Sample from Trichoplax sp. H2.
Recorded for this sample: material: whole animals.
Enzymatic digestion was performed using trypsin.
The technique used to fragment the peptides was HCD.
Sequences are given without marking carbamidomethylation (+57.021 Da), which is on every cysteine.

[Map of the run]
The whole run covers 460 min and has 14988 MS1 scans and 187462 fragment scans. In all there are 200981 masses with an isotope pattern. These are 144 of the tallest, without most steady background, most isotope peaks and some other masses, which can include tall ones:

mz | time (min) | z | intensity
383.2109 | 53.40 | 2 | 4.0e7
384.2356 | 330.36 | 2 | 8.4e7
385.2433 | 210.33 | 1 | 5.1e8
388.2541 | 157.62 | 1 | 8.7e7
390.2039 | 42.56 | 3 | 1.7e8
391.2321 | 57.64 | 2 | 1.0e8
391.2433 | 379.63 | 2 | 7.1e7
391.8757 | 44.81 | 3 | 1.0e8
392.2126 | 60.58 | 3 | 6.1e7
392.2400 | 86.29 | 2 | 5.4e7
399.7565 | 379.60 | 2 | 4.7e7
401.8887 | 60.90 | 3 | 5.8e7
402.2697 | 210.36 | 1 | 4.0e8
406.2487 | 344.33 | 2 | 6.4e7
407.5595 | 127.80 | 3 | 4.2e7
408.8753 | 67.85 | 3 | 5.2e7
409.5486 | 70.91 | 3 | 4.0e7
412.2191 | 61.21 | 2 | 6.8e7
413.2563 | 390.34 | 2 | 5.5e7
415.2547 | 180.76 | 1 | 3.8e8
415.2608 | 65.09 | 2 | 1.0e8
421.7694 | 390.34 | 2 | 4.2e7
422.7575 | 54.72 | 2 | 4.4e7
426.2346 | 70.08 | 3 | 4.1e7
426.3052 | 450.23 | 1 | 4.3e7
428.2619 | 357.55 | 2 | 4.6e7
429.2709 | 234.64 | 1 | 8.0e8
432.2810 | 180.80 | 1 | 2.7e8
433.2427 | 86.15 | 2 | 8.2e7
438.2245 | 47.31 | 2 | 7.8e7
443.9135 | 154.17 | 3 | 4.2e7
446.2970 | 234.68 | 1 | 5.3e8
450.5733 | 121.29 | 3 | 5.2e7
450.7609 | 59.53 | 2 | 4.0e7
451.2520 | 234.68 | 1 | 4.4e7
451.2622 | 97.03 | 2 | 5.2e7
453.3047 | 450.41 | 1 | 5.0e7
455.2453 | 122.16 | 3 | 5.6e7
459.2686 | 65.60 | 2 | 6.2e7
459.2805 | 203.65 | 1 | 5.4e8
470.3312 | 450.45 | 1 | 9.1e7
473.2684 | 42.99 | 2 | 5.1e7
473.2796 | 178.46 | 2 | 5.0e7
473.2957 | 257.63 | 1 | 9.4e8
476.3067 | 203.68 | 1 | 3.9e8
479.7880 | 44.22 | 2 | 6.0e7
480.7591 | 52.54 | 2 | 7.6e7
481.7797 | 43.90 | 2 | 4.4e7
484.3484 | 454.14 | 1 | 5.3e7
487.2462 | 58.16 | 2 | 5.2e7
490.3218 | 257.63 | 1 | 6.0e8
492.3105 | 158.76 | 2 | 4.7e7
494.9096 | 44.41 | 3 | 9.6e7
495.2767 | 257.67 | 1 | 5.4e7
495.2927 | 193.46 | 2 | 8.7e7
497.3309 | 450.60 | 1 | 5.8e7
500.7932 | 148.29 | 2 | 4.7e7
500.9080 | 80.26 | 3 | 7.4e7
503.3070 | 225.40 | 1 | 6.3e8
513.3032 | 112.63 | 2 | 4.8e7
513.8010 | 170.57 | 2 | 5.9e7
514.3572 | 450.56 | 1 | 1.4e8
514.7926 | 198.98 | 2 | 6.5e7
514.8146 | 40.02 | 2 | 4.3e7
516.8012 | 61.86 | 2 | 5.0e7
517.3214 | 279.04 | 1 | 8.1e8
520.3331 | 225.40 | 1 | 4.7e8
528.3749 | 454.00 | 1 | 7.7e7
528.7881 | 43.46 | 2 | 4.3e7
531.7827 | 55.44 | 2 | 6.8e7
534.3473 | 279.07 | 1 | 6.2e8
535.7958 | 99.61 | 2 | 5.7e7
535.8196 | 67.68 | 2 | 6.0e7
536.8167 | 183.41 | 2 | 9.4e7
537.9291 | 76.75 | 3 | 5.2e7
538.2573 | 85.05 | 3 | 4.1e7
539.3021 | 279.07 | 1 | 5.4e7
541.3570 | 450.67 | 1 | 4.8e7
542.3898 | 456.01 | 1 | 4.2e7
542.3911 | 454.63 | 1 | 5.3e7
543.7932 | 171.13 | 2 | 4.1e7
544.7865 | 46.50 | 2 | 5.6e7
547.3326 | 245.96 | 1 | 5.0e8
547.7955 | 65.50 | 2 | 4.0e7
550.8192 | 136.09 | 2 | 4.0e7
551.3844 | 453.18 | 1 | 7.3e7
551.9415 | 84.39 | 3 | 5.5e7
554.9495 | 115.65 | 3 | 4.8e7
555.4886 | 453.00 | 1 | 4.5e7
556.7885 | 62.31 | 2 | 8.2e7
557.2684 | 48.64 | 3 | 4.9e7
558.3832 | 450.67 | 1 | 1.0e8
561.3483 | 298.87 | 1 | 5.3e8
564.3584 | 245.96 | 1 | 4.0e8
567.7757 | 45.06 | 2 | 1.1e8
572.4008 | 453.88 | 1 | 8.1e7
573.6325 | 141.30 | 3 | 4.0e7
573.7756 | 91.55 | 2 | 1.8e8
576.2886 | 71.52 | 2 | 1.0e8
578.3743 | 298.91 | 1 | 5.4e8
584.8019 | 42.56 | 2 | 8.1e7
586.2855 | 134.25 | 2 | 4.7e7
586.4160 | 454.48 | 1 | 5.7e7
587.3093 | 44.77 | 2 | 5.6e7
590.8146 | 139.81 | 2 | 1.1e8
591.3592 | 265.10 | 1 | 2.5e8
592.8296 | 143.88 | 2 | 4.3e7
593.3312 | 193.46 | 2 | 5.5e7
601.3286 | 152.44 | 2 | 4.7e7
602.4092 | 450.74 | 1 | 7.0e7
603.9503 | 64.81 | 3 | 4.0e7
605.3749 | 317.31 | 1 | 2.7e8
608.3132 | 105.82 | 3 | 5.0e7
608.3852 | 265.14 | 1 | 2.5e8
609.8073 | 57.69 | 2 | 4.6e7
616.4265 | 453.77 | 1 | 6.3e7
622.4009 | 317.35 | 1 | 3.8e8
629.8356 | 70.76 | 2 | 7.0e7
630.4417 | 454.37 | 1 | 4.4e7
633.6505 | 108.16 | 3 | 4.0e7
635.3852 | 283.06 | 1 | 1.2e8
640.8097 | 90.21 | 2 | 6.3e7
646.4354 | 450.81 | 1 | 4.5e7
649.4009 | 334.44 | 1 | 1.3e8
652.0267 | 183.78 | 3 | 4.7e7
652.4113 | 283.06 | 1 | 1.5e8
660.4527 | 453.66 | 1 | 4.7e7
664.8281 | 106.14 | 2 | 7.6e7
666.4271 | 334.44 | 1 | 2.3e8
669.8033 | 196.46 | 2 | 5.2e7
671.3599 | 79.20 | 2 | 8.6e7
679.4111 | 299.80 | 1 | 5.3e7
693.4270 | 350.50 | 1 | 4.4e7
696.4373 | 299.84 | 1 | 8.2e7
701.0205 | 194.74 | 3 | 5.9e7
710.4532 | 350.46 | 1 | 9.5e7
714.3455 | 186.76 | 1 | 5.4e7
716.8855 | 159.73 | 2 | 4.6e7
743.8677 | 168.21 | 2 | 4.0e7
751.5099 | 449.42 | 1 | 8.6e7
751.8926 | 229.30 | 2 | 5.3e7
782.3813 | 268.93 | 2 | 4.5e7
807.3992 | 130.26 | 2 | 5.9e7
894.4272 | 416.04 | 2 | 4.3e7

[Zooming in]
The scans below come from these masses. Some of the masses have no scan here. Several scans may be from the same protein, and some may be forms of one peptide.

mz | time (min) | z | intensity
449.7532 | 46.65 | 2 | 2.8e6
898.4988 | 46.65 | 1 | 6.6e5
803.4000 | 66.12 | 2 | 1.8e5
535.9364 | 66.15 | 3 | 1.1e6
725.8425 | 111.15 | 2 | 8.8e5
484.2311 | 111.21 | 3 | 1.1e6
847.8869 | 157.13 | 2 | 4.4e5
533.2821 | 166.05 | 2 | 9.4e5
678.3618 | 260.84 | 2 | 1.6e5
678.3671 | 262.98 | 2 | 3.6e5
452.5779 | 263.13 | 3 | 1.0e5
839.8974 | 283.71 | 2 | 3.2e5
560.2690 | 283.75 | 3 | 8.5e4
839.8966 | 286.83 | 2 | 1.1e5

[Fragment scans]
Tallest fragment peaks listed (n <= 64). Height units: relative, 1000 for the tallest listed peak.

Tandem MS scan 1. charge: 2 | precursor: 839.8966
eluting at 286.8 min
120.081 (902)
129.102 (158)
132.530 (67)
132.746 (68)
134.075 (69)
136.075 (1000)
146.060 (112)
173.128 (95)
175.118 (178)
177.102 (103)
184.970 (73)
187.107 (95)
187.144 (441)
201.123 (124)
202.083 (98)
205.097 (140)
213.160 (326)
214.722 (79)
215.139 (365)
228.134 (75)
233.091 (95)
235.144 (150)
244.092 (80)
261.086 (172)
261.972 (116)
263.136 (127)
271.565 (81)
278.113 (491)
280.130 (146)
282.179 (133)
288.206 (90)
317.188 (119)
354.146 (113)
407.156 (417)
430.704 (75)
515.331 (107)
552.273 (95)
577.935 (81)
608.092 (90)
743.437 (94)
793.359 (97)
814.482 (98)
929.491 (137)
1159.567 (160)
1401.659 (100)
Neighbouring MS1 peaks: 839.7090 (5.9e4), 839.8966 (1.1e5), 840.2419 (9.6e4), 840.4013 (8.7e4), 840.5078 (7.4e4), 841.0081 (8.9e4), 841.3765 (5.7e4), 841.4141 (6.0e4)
Peaks accounted for:
* 175.118 = y1 +R
* 288.206 = y2 +L
* 515.331 = y4 +NL
* 743.437 = y6 +LD
* 814.482 = y7 +A
* 929.491 = y8 +D
* 1159.567 = y10 +DD
* 1401.659 = y12 +EL
* 278.113 = b2 +YN
* 407.156 = b3 +E
* 261.086 = b2-NH3
* 136.075 = immonium Y
Ranked matches:
* YNELDDDALDNLLR (0.99)
From: Methyltransferase domain-containing protein (TRIADDRAFT_56139, B3RXA4, Trichoplax adhaerens)

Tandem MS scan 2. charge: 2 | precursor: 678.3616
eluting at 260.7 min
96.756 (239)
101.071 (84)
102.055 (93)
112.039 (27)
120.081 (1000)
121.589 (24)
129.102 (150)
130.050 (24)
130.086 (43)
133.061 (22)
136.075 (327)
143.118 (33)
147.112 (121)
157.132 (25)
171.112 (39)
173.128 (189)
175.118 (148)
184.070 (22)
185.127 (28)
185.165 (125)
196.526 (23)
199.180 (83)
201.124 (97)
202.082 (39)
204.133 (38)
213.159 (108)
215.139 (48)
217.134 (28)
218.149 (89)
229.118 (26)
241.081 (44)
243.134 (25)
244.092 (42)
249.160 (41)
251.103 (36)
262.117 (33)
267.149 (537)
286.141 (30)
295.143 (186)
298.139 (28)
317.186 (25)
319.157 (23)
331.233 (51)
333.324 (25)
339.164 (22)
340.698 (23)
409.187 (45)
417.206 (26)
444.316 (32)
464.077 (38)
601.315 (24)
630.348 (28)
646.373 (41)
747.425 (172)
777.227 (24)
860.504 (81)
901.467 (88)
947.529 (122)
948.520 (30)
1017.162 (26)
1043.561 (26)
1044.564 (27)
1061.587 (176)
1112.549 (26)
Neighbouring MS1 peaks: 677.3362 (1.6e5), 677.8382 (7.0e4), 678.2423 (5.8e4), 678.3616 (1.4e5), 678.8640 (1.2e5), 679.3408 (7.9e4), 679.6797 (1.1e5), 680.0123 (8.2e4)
Peaks accounted for:
* 147.112 = y1 +K
* 218.149 = y2 +A
* 331.233 = y3 +L
* 444.316 = y4 +L
* 646.373 = y6 +SD
* 747.425 = y7 +T
* 860.504 = y8 +L
* 947.529 = y9 +S
* 1061.587 = y10 +N
* 295.143 = b2 +FF
* 409.187 = b3 +N
* 129.102 = y1-H2O
* 130.086 = y1-NH3
* 201.124 = y2-NH3
* 1043.561 = y10-H2O
* 1044.564 = y10-NH3
* 267.149 = a2
* 157.132 = internal LA-CO
* 184.070 = internal NS-H2O
* 185.127 = internal LA
* 202.082 = internal NS
* 215.139 = internal LT
* 229.118 = internal DL
* 262.117 = internal FN
* 120.081 = immonium F
Ranked matches:
* FFNSLTSDLLAK (0.99)
From: Methyltransferase domain-containing protein (TRIADDRAFT_56139, B3RXA4, Trichoplax adhaerens)

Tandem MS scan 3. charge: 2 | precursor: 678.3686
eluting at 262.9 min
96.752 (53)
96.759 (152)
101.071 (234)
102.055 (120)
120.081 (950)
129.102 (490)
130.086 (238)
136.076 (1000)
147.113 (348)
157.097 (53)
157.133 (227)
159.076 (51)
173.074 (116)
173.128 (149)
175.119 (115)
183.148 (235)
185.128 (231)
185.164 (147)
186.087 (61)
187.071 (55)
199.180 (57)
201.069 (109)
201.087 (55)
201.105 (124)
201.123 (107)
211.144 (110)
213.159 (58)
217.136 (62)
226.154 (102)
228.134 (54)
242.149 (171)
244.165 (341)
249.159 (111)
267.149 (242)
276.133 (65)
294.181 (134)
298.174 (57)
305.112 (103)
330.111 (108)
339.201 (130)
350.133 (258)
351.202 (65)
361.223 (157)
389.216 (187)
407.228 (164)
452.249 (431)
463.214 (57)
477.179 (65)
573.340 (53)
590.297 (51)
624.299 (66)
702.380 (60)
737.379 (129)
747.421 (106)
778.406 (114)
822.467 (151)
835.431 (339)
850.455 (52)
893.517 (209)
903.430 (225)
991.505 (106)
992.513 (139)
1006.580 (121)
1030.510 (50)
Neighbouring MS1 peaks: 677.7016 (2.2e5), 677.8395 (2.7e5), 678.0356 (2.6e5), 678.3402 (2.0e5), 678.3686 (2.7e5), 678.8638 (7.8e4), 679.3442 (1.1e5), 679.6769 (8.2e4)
Peaks accounted for:
* 147.113 = y1 +K
* 822.467 = y7
* 893.517 = y8 +A
* 1006.580 = y9 +L
* 187.071 = b2 +DA
* 350.133 = b3 +Y
* 463.214 = b4 +L
* 129.102 = y1-H2O
* 130.086 = y1-NH3
* 201.123 = y2-NH3
* 992.513 = b9-H2O
* 159.076 = a2
* 101.071 = immonium Q
* 136.076 = immonium Y
Ranked matches:
* DAYLAYSLLQAK (0.90)
From: TraB domain-containing protein (TRIADDRAFT_56378, B3RXY9, Trichoplax adhaerens)

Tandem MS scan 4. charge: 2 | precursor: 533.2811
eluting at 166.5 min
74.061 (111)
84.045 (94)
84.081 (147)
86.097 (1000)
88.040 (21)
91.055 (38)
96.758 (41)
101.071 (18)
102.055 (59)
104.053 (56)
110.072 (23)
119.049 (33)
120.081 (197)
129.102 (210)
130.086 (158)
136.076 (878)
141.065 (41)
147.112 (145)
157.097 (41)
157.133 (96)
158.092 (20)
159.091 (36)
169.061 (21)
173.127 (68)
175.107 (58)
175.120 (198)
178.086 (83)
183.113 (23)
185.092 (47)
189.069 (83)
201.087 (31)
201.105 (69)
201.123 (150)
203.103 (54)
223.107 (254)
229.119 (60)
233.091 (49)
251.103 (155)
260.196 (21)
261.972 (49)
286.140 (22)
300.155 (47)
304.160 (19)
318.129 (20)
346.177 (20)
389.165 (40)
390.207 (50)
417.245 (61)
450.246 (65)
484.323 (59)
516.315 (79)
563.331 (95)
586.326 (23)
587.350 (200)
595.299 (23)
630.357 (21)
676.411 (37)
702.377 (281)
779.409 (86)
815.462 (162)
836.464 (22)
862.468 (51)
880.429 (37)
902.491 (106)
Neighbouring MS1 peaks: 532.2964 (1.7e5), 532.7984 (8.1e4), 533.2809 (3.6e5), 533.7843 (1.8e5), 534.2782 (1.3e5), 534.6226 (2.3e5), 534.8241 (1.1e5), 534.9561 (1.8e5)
Peaks accounted for:
* 175.120 = y1 +R
* 304.160 = y2 +E
* 417.245 = y3 +I
* 516.315 = y4 +V
* 587.350 = y5 +A
* 702.377 = y6 +D
* 815.462 = y7 +I
* 902.491 = y8 +S
* 251.103 = b2 +YS
* 158.092 = y1-NH3
* 233.091 = b2-H2O
* 346.177 = b3-H2O
* 223.107 = a2
* 173.127 = internal SI-CO
* 183.113 = internal SI-H2O
* 201.123 = internal SI
* 229.119 = internal ID
* 286.140 = internal DAV
* 300.155 = internal IDA
* 84.045 = immonium E-H2O
* 86.097 = immonium L/I
* 88.040 = immonium D
* 102.055 = immonium E
* 136.076 = immonium Y
Ranked matches:
* YSIDAVIER (0.99)
From: Methyltransferase domain-containing protein (TRIADDRAFT_56139, B3RXA4, Trichoplax adhaerens)

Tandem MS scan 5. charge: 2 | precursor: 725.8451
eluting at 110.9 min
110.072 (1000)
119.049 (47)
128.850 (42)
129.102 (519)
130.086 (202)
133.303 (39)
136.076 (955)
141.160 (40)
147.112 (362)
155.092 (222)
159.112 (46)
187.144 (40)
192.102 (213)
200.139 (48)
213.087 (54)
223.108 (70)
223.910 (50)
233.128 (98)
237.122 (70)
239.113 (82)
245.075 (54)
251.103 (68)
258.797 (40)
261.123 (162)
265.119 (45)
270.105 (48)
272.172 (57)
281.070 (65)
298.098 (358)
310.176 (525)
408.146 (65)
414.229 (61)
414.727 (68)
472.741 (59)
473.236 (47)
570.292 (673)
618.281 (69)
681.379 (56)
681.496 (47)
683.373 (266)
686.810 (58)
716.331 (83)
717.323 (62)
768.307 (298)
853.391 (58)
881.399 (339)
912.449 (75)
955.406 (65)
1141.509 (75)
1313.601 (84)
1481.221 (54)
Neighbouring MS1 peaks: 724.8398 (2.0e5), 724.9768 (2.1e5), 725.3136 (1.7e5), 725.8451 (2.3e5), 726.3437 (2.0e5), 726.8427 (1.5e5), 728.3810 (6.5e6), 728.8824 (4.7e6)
Peaks accounted for:
* 147.112 = y1 +K
* 310.176 = y2 +Y
* 473.236 = y3 +Y
* 570.292 = y4 +P
* 683.373 = y5 +L
* 912.449 = y7 +ND
* 1313.601 = y10 +CQI
* 298.098 = b2 +HC
* 768.307 = b6
* 881.399 = b7 +L
* 1141.509 = b9 +PY
* 129.102 = y1-H2O
* 130.086 = y1-NH3
* 408.146 = b3-H2O
* 270.105 = a2
* 853.391 = a7
* 717.323 = parent-NH3 2+
* 233.128 = internal PY-CO
* 261.123 = internal PY
* 110.072 = immonium H
* 136.076 = immonium Y
Ranked matches:
* HCQINDLPYYK (0.99)
From: Methyltransferase domain-containing protein (TRIADDRAFT_56139, B3RXA4, Trichoplax adhaerens)

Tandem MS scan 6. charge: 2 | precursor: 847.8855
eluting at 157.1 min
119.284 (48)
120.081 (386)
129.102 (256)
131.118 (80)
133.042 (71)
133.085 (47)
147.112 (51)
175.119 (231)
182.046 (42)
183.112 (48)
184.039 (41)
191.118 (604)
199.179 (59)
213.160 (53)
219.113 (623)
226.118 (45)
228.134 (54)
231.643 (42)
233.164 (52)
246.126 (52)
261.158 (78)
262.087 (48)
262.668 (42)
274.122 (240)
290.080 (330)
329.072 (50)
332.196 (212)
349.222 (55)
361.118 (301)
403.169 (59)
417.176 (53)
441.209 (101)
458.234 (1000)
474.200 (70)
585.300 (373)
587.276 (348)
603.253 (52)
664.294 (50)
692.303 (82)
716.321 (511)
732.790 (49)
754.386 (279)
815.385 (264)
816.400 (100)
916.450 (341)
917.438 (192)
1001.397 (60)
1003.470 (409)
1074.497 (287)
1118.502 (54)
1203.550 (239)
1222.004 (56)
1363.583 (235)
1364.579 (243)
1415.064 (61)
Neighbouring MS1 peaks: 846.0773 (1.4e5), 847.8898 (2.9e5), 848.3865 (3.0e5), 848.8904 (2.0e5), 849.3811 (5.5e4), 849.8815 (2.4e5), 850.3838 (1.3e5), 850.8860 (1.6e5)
Peaks accounted for: nothing assigned
Ranked matches: no confident match

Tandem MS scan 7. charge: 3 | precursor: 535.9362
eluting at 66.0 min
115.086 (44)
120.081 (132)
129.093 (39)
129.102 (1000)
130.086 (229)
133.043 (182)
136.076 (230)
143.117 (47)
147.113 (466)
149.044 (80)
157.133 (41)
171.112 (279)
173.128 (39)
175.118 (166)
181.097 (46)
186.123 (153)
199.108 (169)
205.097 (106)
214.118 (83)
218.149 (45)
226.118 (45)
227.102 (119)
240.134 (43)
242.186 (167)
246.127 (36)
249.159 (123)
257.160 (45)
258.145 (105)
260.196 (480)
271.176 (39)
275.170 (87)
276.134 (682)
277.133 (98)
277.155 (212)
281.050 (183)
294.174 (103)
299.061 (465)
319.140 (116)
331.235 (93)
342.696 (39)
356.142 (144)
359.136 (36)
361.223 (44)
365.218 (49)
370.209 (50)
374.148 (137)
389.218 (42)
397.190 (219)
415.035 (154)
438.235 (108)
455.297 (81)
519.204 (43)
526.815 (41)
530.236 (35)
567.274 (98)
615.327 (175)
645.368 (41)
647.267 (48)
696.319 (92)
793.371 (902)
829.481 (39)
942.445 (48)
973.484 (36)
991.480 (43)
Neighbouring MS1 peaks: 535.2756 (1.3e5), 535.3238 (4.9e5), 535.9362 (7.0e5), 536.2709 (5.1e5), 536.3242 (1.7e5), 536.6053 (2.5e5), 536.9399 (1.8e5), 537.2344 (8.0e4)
Peaks accounted for:
* 147.113 = y1 +K
* 275.170 = y2 +Q
* 438.235 = y3 +Y
* 567.274 = y4 +E
* 696.319 = y5 +E
* 793.371 = y6 +P
* 397.190 = y6 2+
* 991.480 = y8 +PT
* 242.186 = b2 +IK
* 455.297 = b4 +NV
* 615.327 = b5 +C
* 129.102 = y1-H2O
* 130.086 = y1-NH3
* 257.160 = y2-H2O
* 258.145 = y2-NH3
* 356.142 = internal PEE
* 359.136 = internal CPT
* 374.148 = internal NVC
* 519.204 = internal PEEY
* 647.267 = internal PEEYQ
* 133.043 = immonium C(cam)
* 136.076 = immonium Y
Ranked matches:
* IKNVCPTPEEYQK (0.99)
From: Methyltransferase domain-containing protein (TRIADDRAFT_56139, B3RXA4, Trichoplax adhaerens)

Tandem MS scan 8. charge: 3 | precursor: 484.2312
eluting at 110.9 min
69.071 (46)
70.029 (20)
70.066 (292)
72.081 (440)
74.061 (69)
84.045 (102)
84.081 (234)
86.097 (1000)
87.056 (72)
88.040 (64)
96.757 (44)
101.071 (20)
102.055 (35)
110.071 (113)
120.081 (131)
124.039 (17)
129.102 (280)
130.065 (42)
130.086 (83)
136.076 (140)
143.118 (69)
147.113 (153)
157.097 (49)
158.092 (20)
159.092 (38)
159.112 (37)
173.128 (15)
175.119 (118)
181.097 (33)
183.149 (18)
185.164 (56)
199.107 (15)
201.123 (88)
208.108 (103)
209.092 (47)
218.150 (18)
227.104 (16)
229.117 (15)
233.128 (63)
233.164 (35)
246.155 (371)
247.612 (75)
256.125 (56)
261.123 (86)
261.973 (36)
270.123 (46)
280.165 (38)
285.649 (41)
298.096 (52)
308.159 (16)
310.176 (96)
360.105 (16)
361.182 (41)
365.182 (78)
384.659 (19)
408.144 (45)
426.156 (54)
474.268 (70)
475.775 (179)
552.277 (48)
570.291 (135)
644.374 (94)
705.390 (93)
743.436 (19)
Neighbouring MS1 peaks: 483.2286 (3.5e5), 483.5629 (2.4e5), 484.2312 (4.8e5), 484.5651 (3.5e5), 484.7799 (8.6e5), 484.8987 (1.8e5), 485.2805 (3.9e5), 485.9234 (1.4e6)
The same neutral mass as scan 5, at another charge and at about the same time. Recurring here: that scan's b2, y1, y2 and y4.
Peaks accounted for:
* 147.113 = y1 +K
* 74.061 = y1 2+
* 310.176 = y2 +Y
* 570.291 = y4 +PY
* 285.649 = y4 2+
* 298.096 = b2 +HC
* 426.156 = b3 +Q
* 270.123 = b4 2+ +I
* 384.659 = b6 2+ +ND
* 129.102 = y1-H2O
* 130.086 = y1-NH3
* 552.277 = y4-H2O
* 408.144 = b3-H2O
* 201.123 = internal DL-CO
* 229.117 = internal DL
* 233.128 = internal PY-CO
* 261.123 = internal PY
* 70.066 = immonium P
* 84.045 = immonium Q-NH3
* 84.081 = immonium K-NH3
* 86.097 = immonium L/I
* 87.056 = immonium N
* 88.040 = immonium D
* 101.071 = immonium Q
* 110.071 = immonium H
* 136.076 = immonium Y
Ranked matches:
* HCQINDLPYYK (0.99)
From: Methyltransferase domain-containing protein (TRIADDRAFT_56139, B3RXA4, Trichoplax adhaerens)
Likely also present: QPVGLIDAR (2+, m/z 484.78): y1 175.119, y2 246.155, y3 361.182, y4 474.268, y6 644.374, y7 743.436

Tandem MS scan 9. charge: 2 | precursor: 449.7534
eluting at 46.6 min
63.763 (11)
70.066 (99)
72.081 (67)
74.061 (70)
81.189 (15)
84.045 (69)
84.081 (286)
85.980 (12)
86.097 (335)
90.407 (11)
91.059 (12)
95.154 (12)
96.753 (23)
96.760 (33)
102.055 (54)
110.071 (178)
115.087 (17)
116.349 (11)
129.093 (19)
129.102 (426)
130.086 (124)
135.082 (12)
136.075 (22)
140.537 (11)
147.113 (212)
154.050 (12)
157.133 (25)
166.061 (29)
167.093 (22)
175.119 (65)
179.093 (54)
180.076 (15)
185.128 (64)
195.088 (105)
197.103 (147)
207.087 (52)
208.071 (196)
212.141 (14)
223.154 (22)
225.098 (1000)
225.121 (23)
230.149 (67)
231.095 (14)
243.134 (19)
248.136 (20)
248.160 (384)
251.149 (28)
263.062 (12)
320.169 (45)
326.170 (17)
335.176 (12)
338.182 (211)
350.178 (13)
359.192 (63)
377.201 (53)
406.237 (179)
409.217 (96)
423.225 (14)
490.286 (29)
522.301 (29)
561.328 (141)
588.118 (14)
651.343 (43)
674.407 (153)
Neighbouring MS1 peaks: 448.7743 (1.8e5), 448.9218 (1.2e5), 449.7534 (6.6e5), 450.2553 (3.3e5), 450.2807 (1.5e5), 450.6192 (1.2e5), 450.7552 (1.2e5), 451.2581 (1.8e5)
Peaks accounted for:
* 147.113 = y1 +K
* 248.160 = y2 +T
* 377.201 = y3 +E
* 490.286 = y4 +L
* 561.328 = y5 +A
* 674.407 = y6 +I
* 406.237 = y7 2+ +H
* 225.098 = b2 +SH
* 338.182 = b3 +I
* 409.217 = b4 +A
* 522.301 = b5 +L
* 651.343 = b6 +E
* 129.102 = y1-H2O
* 130.086 = y1-NH3
* 230.149 = y2-H2O
* 359.192 = y3-H2O
* 207.087 = b2-H2O
* 320.169 = b3-H2O
* 197.103 = a2
* 157.133 = internal IA-CO
* 185.128 = internal IA
* 223.154 = internal HI-CO
* 243.134 = internal LE
* 251.149 = internal HI
* 74.061 = immonium T
* 84.045 = immonium E-H2O
* 84.081 = immonium K-NH3
* 86.097 = immonium L/I
* 102.055 = immonium E
* 110.071 = immonium H
Ranked matches:
* SHIALETK (0.99)
From: Methyltransferase domain-containing protein (TRIADDRAFT_56139, B3RXA4, Trichoplax adhaerens)

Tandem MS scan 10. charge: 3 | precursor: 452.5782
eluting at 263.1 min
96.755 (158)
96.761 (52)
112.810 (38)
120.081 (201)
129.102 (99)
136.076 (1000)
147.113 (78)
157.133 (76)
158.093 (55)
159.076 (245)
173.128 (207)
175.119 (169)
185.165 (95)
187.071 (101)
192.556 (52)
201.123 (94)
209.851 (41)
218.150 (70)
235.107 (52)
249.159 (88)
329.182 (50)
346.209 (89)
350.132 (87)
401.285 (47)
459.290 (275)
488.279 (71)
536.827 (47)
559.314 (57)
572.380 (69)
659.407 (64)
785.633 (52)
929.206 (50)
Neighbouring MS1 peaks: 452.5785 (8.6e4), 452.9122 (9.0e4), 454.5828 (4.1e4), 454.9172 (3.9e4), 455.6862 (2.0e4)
The same neutral mass as scan 3, in a different charge state and at about the same time. The peaks in common include that scan's b2, b3 and y1.
Peaks accounted for:
* 147.113 = y1 +K
* 218.150 = y2 +A
* 346.209 = y3 +Q
* 459.290 = y4 +L
* 572.380 = y5 +L
* 659.407 = y6 +S
* 187.071 = b2 +DA
* 350.132 = b3 +Y
* 129.102 = y1-H2O
* 201.123 = y2-NH3
* 329.182 = y3-NH3
* 159.076 = a2
* 235.107 = internal AY
* 136.076 = immonium Y
Ranked matches:
* DAYLAYSLLQAK (0.99)
From: TraB domain-containing protein (TRIADDRAFT_56378, B3RXY9, Trichoplax adhaerens)

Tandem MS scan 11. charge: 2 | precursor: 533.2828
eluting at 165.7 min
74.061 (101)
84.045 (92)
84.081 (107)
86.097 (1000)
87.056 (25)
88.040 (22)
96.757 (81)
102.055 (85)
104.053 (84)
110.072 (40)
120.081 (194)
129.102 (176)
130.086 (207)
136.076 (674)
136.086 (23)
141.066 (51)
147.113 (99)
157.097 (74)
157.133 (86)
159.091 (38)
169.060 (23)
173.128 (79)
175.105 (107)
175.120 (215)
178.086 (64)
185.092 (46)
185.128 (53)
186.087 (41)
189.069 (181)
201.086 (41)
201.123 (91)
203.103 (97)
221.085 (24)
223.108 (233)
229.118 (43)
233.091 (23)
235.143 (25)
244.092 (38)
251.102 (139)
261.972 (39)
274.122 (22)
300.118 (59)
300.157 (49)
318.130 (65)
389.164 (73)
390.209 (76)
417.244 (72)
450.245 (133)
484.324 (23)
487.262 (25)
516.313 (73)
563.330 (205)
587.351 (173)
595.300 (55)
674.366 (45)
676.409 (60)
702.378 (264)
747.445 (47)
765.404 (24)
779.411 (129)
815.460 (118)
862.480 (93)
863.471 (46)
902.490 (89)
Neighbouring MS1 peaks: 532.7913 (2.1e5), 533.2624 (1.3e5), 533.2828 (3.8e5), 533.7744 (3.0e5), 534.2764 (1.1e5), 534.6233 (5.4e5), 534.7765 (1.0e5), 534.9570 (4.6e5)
Same precursor as scan 4. The peaks in common include that scan's b2, y1, y3, y4, y5, y6, y7 and y8.
Peaks accounted for:
* 175.120 = y1 +R
* 417.244 = y3 +IE
* 516.313 = y4 +V
* 587.351 = y5 +A
* 702.378 = y6 +D
* 815.460 = y7 +I
* 902.490 = y8 +S
* 251.102 = b2 +YS
* 233.091 = b2-H2O
* 223.108 = a2
* 173.128 = internal SI-CO
* 201.123 = internal SI
* 229.118 = internal ID
* 300.157 = internal IDA
* 84.045 = immonium E-H2O
* 86.097 = immonium L/I
* 88.040 = immonium D
* 102.055 = immonium E
* 136.076 = immonium Y
Ranked matches:
* YSIDAVIER (0.99)
From: Methyltransferase domain-containing protein (TRIADDRAFT_56139, B3RXA4, Trichoplax adhaerens)
Likely also present: TTDAIIGFAR (2+, m/z 532.79): b2 203.103, b3 318.130, b4 389.164, y4 450.245, y5 563.330, y6 676.409, y7 747.445, y8 862.480

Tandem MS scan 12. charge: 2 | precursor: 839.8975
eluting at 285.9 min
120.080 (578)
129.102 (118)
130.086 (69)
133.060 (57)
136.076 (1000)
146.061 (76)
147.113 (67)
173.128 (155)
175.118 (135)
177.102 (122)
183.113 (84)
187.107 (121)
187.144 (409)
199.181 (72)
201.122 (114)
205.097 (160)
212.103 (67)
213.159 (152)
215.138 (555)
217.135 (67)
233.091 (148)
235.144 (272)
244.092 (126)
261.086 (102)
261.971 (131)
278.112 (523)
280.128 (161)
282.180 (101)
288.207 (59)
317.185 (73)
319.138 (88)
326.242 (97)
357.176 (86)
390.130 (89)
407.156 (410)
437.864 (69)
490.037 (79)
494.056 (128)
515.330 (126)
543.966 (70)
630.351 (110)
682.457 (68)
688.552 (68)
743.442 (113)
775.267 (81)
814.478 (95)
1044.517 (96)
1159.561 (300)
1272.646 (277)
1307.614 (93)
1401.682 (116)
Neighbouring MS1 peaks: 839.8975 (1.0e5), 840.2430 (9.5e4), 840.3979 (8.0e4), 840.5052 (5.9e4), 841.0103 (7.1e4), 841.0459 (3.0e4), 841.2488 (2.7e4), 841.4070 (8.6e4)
Same precursor as scan 1. Shared peaks include scan 1's b3, y1, y2, y4, y6, y7, y10 and y12.
Peaks accounted for:
* 175.118 = y1 +R
* 288.207 = y2 +L
* 515.330 = y4 +NL
* 630.351 = y5 +D
* 743.442 = y6 +L
* 814.478 = y7 +A
* 1159.561 = y10 +DDD
* 1272.646 = y11 +L
* 1401.682 = y12 +E
* 278.112 = b2 +YN
* 407.156 = b3 +E
* 261.086 = b2-NH3
* 390.130 = b3-NH3
* 244.092 = internal NE
* 357.176 = internal NEL
* 136.076 = immonium Y
Ranked matches:
* YNELDDDALDNLLR (0.99)
From: Methyltransferase domain-containing protein (TRIADDRAFT_56139, B3RXA4, Trichoplax adhaerens)

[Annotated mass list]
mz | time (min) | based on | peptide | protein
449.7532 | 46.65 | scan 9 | SHIALETK | Methyltransferase domain-containing protein (B3RXA4)
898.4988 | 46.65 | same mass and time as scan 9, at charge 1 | SHIALETK | Methyltransferase domain-containing protein (B3RXA4)
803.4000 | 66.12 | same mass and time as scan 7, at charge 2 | IKNVCPTPEEYQK | Methyltransferase domain-containing protein (B3RXA4)
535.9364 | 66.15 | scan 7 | IKNVCPTPEEYQK | Methyltransferase domain-containing protein (B3RXA4)
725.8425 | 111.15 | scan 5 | HCQINDLPYYK | Methyltransferase domain-containing protein (B3RXA4)
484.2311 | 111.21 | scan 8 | HCQINDLPYYK | Methyltransferase domain-containing protein (B3RXA4)
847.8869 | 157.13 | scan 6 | unlabelled | -
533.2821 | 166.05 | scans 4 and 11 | YSIDAVIER | Methyltransferase domain-containing protein (B3RXA4)
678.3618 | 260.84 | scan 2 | FFNSLTSDLLAK | Methyltransferase domain-containing protein (B3RXA4)
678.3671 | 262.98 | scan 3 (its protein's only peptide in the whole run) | DAYLAYSLLQAK | TraB domain-containing protein (B3RXY9) (rests on one peptide)
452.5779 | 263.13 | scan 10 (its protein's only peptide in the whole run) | DAYLAYSLLQAK | TraB domain-containing protein (B3RXY9) (rests on one peptide)
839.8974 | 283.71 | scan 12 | YNELDDDALDNLLR | Methyltransferase domain-containing protein (B3RXA4)
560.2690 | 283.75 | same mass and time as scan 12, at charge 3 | YNELDDDALDNLLR | Methyltransferase domain-containing protein (B3RXA4)
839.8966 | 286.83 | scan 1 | YNELDDDALDNLLR | Methyltransferase domain-containing protein (B3RXA4)

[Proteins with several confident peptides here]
- Scans 1, 2, 4, 5, 7, 8, 9, 11 and 12: 6 peptides of Methyltransferase domain-containing protein (TRIADDRAFT_56139, B3RXA4, Trichoplax adhaerens). These scans cover residues 196-207, 222-229, 235-267 and 293-306 of its 378 residues.